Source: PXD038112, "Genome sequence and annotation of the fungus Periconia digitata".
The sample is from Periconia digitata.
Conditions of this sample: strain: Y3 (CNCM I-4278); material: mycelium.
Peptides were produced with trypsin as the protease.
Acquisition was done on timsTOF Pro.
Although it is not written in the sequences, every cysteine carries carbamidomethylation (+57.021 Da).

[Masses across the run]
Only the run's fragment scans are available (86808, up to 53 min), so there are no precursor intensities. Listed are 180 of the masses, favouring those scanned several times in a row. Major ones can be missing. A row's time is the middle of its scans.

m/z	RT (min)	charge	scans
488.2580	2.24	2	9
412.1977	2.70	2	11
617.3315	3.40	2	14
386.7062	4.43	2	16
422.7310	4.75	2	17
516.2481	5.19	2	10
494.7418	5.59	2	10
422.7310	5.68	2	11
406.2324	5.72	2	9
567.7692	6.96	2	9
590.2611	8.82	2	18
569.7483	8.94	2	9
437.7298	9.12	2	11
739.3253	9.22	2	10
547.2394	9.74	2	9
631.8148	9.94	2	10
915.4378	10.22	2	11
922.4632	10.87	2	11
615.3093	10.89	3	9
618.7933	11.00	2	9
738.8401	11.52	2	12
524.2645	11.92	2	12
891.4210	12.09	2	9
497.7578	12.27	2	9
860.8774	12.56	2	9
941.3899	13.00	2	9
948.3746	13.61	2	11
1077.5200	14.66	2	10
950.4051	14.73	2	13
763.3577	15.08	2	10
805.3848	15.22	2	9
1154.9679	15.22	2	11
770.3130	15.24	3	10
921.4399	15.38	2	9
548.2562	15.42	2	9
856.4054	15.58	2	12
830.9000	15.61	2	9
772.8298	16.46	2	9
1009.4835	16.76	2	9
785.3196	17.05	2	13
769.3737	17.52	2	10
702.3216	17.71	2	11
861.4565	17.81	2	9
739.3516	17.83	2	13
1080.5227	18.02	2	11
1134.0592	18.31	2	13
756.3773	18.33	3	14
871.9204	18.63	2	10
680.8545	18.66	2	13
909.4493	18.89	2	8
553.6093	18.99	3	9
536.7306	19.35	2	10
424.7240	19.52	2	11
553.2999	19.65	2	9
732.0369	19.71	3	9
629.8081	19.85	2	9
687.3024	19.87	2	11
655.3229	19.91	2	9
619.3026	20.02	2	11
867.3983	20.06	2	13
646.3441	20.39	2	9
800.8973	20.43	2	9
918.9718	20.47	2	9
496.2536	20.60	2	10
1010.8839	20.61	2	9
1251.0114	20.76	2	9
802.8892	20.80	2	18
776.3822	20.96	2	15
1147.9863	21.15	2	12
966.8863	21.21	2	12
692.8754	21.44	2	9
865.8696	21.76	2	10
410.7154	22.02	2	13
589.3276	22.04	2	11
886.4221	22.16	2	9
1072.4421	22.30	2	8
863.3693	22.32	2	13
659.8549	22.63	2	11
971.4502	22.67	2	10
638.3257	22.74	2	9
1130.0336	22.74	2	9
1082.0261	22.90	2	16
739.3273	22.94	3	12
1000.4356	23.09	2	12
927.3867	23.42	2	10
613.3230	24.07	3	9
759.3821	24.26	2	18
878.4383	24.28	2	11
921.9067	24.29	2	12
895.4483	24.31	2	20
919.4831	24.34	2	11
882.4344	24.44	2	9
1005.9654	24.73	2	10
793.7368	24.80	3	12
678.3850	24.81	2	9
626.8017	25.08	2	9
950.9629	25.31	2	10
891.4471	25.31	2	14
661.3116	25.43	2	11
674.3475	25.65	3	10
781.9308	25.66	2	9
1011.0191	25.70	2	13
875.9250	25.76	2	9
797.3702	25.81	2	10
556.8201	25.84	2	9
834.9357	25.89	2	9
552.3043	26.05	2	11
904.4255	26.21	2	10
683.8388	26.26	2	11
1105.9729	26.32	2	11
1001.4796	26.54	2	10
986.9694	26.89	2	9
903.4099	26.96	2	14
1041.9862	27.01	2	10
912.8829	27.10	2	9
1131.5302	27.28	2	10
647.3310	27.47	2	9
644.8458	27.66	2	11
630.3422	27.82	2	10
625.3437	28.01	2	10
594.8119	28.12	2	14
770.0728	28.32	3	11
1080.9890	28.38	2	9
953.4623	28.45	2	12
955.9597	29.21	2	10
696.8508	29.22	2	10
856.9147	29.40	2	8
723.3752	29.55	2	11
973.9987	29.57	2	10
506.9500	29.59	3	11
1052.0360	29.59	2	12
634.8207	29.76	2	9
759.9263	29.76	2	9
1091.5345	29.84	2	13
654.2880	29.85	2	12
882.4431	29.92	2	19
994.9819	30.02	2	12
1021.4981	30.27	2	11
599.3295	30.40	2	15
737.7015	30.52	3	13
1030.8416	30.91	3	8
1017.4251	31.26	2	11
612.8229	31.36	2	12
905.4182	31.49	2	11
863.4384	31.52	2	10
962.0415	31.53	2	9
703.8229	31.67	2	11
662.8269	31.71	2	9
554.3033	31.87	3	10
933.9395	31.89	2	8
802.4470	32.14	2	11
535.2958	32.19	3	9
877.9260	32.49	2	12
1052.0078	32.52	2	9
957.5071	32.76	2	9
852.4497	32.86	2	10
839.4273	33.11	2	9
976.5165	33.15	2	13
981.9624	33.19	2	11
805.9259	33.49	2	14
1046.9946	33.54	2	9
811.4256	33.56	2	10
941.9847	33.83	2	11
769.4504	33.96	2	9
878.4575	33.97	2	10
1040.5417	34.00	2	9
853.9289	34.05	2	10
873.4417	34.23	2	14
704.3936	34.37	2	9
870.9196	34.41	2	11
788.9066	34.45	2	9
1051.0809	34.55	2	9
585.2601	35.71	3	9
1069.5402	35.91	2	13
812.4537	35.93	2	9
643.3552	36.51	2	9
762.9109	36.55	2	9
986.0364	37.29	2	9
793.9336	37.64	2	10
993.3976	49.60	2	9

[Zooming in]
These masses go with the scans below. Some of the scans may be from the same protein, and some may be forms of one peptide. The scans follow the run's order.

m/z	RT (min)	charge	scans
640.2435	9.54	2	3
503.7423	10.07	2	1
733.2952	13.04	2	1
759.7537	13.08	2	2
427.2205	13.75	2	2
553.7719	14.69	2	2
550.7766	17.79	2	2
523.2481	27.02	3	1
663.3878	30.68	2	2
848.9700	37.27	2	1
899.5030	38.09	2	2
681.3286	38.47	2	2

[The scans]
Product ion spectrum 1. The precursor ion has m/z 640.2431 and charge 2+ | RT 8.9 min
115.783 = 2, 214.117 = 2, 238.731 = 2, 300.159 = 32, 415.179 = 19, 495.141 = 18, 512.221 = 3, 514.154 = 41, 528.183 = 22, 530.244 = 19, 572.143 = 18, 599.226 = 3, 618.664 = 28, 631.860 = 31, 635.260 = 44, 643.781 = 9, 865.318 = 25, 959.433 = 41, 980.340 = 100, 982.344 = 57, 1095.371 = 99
Peak annotations: 980.340 (y_8), 1095.371 (y_9), 635.260 (y_5), 300.159 (b_3), 865.318 (y_7), 415.179 (b_4)
First choice: ALDDDDEDESR (likely)
Protein: V-type proton ATPase subunit a (PDIGIT_LOCUS3810, A0A9W4U7K6), if the peptide is right

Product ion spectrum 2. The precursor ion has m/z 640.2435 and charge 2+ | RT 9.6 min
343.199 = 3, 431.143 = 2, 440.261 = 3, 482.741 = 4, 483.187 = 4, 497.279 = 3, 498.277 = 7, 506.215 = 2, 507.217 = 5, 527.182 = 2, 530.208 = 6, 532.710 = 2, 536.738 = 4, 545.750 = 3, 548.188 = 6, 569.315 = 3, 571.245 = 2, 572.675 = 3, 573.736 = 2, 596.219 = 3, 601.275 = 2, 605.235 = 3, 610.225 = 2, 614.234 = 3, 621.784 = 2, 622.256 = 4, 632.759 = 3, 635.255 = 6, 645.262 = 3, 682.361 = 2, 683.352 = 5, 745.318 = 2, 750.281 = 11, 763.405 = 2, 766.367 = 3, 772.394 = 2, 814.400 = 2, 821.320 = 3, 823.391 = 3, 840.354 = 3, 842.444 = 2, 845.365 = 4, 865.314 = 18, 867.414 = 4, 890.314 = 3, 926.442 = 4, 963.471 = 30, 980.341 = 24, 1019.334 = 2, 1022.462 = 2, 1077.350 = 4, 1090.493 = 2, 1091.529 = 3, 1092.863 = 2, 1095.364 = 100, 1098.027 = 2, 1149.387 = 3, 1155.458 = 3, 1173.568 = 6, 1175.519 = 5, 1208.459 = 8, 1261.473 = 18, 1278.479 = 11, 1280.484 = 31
Peak annotations: 1095.364 (y_9), 980.341 (y_8), 865.314 (y_7), 750.281 (y_6), 1208.459 (y_10), 635.255 (y_5), 548.188 (y_9++), 530.208 (b_5), 1077.350 (y_9-H2O), 596.219 (y_10-NH3++), 506.215 (y_4)
First choice: ALDDDDEDESR (confident)
Protein: V-type proton ATPase subunit a (PDIGIT_LOCUS3810, A0A9W4U7K6)

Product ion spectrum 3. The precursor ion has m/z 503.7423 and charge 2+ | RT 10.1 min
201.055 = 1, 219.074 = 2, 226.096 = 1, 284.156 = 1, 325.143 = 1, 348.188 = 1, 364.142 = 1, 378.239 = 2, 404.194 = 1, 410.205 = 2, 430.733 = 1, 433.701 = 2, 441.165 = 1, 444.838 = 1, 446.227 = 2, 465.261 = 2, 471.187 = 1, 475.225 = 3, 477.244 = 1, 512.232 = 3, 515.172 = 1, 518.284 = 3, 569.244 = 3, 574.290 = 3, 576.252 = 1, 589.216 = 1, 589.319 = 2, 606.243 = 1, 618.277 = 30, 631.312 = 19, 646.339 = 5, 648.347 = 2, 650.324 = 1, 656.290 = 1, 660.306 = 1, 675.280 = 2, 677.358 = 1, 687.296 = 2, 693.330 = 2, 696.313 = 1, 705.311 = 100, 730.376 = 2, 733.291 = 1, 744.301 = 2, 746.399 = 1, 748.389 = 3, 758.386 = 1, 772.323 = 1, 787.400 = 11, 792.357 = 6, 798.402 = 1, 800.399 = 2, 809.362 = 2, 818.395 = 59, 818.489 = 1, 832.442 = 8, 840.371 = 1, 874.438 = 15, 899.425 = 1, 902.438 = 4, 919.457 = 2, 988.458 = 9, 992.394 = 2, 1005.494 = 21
Peak annotations: 705.311 (y_6), 818.395 (y_7), 618.277 (y_5), 902.438 (y_8-NH3), 687.296 (y_6-H2O), 919.457 (y_8), 800.399 (y_7-H2O), 284.156 (b_3-H2O), 404.194 (y_3)
First choice: STLSDVNDR (likely)
Protein: V-type proton ATPase subunit a (PDIGIT_LOCUS3810, A0A9W4U7K6), if the peptide is right

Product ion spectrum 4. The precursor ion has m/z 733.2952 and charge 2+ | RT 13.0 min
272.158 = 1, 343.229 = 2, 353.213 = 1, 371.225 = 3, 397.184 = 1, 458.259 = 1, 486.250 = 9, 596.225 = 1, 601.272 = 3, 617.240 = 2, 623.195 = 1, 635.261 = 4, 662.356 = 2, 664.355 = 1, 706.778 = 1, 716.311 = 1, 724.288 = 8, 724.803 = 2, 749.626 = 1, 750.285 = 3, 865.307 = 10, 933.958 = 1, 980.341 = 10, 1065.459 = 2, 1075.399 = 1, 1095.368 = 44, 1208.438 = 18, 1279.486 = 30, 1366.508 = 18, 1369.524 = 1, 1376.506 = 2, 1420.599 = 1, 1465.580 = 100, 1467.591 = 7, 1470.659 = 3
Against scan 2, the neutral mass is about 186.10 Da heavier. Recurring here: that scan's y_5, y_6, y_7, y_8, y_9 and y_10. Moved by the same mass: scan 2's b_5 to 716.311 (b_7 here).
Peak annotations: 1465.580 (p), 1095.368 (y_9), 1279.486 (y_11), 1366.508 (y_12), 1208.438 (y_10), 865.307 (y_7), 980.341 (y_8), 486.250 (b_5), 724.288 (p-H2O++), 635.261 (y_5), 371.225 (b_4), 750.285 (y_6), 601.272 (b_6), 343.229 (a_4), 617.240 (y_5-H2O), 1075.399 (b_10), 458.259 (a_5), 716.311 (b_7), 272.158 (int SAL), 353.213 (b_4-H2O), 596.225 (y_10-NH3++)
First choice: VSALDDDDEDESR (confident)
Protein: V-type proton ATPase subunit a (PDIGIT_LOCUS3810, A0A9W4U7K6)

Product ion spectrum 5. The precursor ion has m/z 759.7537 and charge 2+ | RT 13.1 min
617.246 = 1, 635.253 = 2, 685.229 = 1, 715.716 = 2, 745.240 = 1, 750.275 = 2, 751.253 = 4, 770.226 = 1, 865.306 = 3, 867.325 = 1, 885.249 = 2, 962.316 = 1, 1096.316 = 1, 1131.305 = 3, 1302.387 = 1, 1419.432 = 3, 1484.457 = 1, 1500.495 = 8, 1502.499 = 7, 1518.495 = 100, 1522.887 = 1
Peak annotations: 1518.495 (p), 751.253 (p-NH3++), 865.306 (y_7), 1419.432 (y_12), 635.253 (y_5), 617.246 (y_5-H2O), 962.316 (y_8-H2O)
First choice: VSALDDDDEDESR plus an iron(III) ion in place of three protons (+52.911 Da), site not determined (possible)
Protein: V-type proton ATPase subunit a (PDIGIT_LOCUS3810, A0A9W4U7K6), if the peptide is right

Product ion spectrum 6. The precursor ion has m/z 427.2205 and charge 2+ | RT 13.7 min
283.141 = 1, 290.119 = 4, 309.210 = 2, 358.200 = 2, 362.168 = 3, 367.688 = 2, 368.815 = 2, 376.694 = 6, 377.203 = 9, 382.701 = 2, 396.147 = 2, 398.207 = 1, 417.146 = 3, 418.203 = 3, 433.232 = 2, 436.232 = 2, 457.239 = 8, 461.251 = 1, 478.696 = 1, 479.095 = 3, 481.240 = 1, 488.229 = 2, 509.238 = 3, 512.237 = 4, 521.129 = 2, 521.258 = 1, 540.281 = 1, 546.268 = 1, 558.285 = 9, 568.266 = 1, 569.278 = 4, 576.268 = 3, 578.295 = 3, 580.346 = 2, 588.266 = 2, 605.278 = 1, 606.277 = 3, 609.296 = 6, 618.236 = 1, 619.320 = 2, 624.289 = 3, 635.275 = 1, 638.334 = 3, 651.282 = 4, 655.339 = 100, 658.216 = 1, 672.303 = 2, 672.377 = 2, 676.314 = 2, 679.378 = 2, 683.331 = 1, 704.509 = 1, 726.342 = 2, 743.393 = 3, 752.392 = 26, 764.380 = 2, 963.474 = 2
Peak annotations: 655.339 (y_5), 752.392 (y_6), 558.285 (y_4), 457.239 (y_3), 362.168 (int PTY), 509.238 (int PTYF), 540.281 (y_4-H2O)
First choice: TPPTYFK (possible)
Protein: V-type proton ATPase subunit a (PDIGIT_LOCUS3810, A0A9W4U7K6), if the peptide is right

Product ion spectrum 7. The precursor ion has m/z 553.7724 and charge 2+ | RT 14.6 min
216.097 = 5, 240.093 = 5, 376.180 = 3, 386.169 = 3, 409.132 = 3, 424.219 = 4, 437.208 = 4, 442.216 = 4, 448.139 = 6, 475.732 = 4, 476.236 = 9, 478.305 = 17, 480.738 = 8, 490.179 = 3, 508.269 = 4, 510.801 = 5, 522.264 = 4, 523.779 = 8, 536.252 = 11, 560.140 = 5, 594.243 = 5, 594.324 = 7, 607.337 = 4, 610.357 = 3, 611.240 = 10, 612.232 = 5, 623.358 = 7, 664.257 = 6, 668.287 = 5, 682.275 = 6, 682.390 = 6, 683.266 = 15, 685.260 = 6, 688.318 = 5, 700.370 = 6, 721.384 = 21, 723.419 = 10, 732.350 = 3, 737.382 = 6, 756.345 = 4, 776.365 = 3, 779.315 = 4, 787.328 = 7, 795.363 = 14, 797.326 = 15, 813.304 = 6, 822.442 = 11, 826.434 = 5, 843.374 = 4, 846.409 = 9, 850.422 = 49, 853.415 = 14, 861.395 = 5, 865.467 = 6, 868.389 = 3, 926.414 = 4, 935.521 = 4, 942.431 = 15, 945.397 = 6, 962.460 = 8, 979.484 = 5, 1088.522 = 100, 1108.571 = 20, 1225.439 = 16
Peak annotations: no ion series assigned
First choice: unidentified

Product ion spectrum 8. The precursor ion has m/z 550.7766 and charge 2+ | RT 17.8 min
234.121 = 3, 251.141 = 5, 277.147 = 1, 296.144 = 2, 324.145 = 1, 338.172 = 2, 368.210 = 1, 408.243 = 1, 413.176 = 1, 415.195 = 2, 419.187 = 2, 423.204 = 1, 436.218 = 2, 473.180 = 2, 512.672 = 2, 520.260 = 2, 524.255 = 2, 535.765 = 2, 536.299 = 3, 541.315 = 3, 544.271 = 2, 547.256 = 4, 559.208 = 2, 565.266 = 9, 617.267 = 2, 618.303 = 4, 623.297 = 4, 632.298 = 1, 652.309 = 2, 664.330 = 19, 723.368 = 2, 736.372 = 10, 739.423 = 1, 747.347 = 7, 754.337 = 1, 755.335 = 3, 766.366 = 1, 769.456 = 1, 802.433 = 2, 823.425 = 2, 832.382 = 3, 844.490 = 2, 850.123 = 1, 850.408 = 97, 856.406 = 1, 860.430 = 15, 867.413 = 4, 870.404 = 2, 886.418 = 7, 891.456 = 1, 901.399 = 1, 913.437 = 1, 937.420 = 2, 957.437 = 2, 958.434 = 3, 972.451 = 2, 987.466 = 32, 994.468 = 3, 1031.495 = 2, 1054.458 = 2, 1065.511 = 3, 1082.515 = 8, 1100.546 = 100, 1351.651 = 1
Peak annotations: 1100.546 (p), 850.408 (y_7), 987.466 (y_8), 664.330 (y_6), 736.372 (b_6), 565.266 (y_5), 867.413 (b_7), 547.256 (y_5-H2O), 536.299 (b_4), 415.195 (int WVE), 436.218 (y_4), 324.145 (int HW)
First choice: LHWVEAMSK (confident)
Protein: V-type proton ATPase subunit a (PDIGIT_LOCUS3810, A0A9W4U7K6)

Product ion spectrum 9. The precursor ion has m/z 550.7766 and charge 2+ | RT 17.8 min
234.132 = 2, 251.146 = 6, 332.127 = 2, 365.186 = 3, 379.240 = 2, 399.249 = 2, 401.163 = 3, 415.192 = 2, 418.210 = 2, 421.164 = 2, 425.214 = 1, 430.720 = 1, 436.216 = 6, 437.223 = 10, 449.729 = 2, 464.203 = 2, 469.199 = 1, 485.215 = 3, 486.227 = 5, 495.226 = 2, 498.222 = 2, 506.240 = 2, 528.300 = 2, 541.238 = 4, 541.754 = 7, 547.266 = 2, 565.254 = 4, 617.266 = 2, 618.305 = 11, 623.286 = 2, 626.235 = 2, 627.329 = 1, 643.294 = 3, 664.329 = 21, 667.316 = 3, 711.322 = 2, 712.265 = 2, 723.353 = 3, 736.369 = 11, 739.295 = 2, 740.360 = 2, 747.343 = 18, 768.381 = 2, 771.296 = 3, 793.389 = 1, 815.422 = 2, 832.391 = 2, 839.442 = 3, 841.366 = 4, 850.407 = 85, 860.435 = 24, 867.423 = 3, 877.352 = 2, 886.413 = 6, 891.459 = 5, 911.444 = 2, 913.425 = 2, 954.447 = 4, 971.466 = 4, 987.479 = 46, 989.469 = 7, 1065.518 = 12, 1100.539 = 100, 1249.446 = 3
The same precursor as scan 8 and at about the same time. Recurring here: that scan's b_6, b_7, y_4, y_5, y_6, y_7 and y_8.
Peak annotations: 850.407 (y_7), 987.479 (y_8), 664.329 (y_6), 736.369 (b_6), 437.223 (b_3), 436.216 (y_4), 251.146 (b_2), 954.447 (b_8), 565.254 (y_5), 365.186 (y_3), 867.423 (b_7), 832.391 (y_7-H2O), 415.192 (int WVE), 418.210 (y_4-H2O), 332.127 (int EAM), 425.214 (b_7-H2O++)
First choice: LHWVEAMSK (confident)
Protein: V-type proton ATPase subunit a (PDIGIT_LOCUS3810, A0A9W4U7K6)

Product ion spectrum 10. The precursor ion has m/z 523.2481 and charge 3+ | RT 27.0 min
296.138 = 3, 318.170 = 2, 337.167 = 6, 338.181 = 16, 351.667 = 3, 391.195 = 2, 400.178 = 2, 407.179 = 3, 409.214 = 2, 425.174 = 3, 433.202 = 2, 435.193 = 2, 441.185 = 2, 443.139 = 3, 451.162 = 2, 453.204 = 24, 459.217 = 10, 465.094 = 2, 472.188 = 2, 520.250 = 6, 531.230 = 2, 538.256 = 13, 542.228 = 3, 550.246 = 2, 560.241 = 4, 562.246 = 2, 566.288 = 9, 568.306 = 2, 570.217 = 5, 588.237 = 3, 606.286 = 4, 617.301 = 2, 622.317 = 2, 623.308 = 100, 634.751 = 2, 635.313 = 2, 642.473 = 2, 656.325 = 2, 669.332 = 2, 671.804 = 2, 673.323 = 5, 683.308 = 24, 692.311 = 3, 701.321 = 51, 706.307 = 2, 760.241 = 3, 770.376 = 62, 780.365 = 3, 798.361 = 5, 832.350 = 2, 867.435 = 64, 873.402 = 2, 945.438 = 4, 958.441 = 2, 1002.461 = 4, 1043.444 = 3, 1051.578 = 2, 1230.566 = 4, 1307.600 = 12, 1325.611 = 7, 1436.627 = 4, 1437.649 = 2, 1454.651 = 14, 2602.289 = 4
Peak annotations: 623.308 (y_5), 867.435 (y_7), 770.376 (y_6), 701.321 (b_6), 453.204 (y_3), 683.308 (b_6-H2O), 338.181 (y_2), 1454.651 (y_12), 538.256 (b_5), 1307.600 (y_11-H2O), 566.288 (y_4), 1325.611 (y_11), 520.250 (b_5-H2O), 798.361 (b_7), 673.323 (a_6), 1002.461 (b_9), 1436.627 (y_12-H2O), 945.438 (b_8), 606.286 (y_5-NH3), 1230.566 (b_11), 780.365 (b_7-H2O), 425.174 (int EGHT), 435.193 (y_3-H2O), 433.202 (int FGLD), 1437.649 (y_12-NH3)
First choice: IEGHTYPFGLDYR (confident)
Protein: V-type proton ATPase subunit a (PDIGIT_LOCUS3810, A0A9W4U7K6)

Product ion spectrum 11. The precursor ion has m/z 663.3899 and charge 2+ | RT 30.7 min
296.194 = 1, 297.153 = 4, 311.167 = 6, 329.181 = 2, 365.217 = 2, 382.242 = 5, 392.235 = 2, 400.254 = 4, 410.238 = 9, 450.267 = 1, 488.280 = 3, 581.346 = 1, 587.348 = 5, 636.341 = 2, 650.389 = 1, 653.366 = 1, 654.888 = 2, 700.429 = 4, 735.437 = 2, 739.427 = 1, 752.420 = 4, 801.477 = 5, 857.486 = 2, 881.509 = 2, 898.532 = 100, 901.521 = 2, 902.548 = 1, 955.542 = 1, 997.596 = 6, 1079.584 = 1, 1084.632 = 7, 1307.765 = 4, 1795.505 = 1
Peak annotations: 898.532 (y_8), 410.238 (b_5-H2O), 1084.632 (y_10), 311.167 (b_4-H2O), 997.596 (y_9), 801.477 (y_7), 587.348 (y_5), 700.429 (y_6), 488.280 (y_4), 329.181 (b_4), 881.509 (y_8-NH3), 392.235 (y_7-H2O++), 739.427 (b_8)
First choice: AGLSVPTIVNQVK (confident)
Protein: V-type proton ATPase subunit a (PDIGIT_LOCUS3810, A0A9W4U7K6)

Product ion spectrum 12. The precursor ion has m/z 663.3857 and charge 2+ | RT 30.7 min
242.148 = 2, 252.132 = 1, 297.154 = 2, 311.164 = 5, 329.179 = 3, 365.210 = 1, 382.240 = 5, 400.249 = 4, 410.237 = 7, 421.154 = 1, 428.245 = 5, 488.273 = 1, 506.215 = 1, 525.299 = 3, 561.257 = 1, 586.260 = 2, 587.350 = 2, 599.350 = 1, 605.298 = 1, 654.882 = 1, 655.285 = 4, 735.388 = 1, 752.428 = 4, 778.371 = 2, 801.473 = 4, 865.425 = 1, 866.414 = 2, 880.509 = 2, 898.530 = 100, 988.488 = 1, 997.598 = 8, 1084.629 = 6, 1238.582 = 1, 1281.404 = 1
The same precursor as scan 11 and at about the same time. Recurring here: that scan's b_4, y_4, y_5, y_7, y_8, y_9 and y_10.
Peak annotations: 898.530 (y_8), 997.598 (y_9), 410.237 (b_5-H2O), 1084.629 (y_10), 428.245 (b_5), 801.473 (y_7), 400.249 (a_5), 525.299 (b_6), 329.179 (b_4), 880.509 (y_8-H2O), 587.350 (y_5), 242.148 (b_3), 654.882 (p-NH3++), 488.273 (y_4)
First choice: AGLSVPTIVNQVK (confident)
Protein: V-type proton ATPase subunit a (PDIGIT_LOCUS3810, A0A9W4U7K6)

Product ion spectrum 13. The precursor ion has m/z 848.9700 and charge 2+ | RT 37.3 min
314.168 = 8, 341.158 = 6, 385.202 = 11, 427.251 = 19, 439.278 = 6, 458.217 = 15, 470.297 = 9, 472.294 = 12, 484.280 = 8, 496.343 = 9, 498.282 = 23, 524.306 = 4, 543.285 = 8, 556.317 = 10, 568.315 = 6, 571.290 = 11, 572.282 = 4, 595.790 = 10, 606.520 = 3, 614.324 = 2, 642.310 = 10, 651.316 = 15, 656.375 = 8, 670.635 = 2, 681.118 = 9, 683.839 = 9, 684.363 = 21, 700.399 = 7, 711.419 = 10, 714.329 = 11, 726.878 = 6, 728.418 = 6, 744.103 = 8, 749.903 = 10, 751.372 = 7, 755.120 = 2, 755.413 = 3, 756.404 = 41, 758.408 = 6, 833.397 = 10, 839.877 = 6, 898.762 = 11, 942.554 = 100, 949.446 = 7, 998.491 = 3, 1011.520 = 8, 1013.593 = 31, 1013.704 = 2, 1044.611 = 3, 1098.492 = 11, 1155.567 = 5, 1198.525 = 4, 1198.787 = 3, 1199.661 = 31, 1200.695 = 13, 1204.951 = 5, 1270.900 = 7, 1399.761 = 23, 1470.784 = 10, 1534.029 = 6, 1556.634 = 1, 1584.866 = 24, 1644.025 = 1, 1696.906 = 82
Peak annotations: 942.554 (y_9), 1013.593 (y_10), 1199.661 (y_11), 1399.761 (y_13), 498.282 (b_5), 684.363 (b_6), 427.251 (b_4), 385.202 (int IAEA), 1470.784 (y_14), 470.297 (a_5), 314.168 (int IAE), 656.375 (a_6), 726.878 (y_14-H2O++), 755.413 (b_7)
First choice: LIAEAWAPTNSLGLIK (probable)
Protein: V-type proton ATPase subunit a (PDIGIT_LOCUS3810, A0A9W4U7K6)

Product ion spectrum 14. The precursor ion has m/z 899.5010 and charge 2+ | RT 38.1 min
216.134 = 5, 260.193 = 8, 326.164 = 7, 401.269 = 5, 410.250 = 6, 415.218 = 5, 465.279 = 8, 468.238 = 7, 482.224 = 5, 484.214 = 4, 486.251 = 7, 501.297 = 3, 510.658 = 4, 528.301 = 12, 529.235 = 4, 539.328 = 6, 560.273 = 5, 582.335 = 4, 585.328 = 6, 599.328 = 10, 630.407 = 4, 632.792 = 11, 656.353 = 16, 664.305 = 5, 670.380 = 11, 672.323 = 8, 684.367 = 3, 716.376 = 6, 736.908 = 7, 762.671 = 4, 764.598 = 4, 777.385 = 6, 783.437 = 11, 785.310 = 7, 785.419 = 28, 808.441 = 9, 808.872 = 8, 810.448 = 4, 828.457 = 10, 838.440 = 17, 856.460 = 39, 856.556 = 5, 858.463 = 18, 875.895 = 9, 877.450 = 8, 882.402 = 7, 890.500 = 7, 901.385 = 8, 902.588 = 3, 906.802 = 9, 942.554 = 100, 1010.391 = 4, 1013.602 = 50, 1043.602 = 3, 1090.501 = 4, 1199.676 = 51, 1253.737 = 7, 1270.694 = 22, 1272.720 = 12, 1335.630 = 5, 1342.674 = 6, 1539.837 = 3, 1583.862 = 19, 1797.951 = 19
Relative to scan 13, the neutral mass is about 101.06 Da heavier. Recurring here: scan 13's y_9, y_10 and y_11. Shifted by that mass: scan 13's b_4 to 528.301 (b_5 here), b_6 to 785.419 (b_7 here), b_7 to 856.460 (b_8 here).
Peak annotations: 942.554 (y_9), 1199.676 (y_11), 1013.602 (y_10), 856.460 (b_8), 785.419 (b_7), 1270.694 (y_12), 1583.862 (y_15), 838.440 (b_8-H2O), 528.301 (b_5), 783.437 (y_15-H2O++), 599.328 (b_6), 828.457 (a_8), 260.193 (y_2), 890.500 (p-H2O++), 630.407 (y_6)
First choice: TLIAEAWAPTNSLGLIK (probable)
Protein: V-type proton ATPase subunit a (PDIGIT_LOCUS3810, A0A9W4U7K6)

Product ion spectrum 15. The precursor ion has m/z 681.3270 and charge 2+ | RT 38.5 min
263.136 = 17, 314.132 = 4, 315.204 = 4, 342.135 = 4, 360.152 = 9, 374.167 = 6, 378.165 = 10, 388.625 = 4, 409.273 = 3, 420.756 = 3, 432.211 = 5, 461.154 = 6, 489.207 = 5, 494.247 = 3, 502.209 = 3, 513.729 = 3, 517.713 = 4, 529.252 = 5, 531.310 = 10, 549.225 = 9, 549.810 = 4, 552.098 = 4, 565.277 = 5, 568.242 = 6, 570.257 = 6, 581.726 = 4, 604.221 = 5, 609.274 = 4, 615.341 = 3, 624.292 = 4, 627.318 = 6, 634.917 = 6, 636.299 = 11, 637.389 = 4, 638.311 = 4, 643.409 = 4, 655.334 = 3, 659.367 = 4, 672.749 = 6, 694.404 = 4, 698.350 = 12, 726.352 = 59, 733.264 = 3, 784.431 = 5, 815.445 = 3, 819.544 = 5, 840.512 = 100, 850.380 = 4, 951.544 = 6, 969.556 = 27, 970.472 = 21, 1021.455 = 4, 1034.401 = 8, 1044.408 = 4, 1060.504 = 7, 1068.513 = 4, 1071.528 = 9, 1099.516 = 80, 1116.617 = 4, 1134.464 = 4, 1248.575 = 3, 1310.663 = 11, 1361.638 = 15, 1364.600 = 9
Peak annotations: 1099.516 (b_10), 726.352 (b_7), 970.472 (b_9), 263.136 (y_2), 1361.638 (p), 636.299 (y_5), 374.167 (y_3-H2O), 570.257 (b_5), 609.274 (b_6-H2O)
First choice: HFIGDGVPFEPF (likely)
Protein: V-type proton ATPase subunit a (PDIGIT_LOCUS3810, A0A9W4U7K6), if the peptide is right

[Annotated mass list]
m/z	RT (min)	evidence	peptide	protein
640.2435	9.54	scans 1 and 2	ALDDDDEDESR	V-type proton ATPase subunit a (A0A9W4U7K6)
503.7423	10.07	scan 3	STLSDVNDR (uncertain)	V-type proton ATPase subunit a (A0A9W4U7K6), if the peptide is right
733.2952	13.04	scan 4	VSALDDDDEDESR	V-type proton ATPase subunit a (A0A9W4U7K6)
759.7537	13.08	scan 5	VSALDDDDEDESR + an iron(III) ion in place of three protons (+52.911 Da) (site open) (only a guess)	V-type proton ATPase subunit a (A0A9W4U7K6), if the peptide is right
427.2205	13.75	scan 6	TPPTYFK (uncertain)	V-type proton ATPase subunit a (A0A9W4U7K6), if the peptide is right
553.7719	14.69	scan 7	unknown	-
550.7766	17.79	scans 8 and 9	LHWVEAMSK	V-type proton ATPase subunit a (A0A9W4U7K6)
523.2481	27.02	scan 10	IEGHTYPFGLDYR	V-type proton ATPase subunit a (A0A9W4U7K6)
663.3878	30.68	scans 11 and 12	AGLSVPTIVNQVK	V-type proton ATPase subunit a (A0A9W4U7K6)
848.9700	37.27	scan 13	LIAEAWAPTNSLGLIK	V-type proton ATPase subunit a (A0A9W4U7K6)
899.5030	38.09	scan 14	TLIAEAWAPTNSLGLIK	V-type proton ATPase subunit a (A0A9W4U7K6)
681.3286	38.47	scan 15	HFIGDGVPFEPF (uncertain)	V-type proton ATPase subunit a (A0A9W4U7K6), if the peptide is right

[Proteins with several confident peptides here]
- Scans 2, 4, 8, 9, 10, 11, 12, 13 and 14: 7 peptides of V-type proton ATPase subunit a (PDIGIT_LOCUS3810, A0A9W4U7K6). These scans cover residues 340-356, 366-378, 521-533, 692-704 and 830-838 of its 862 residues. Scans 1, 3, 5, 6 and 15 may belong here too.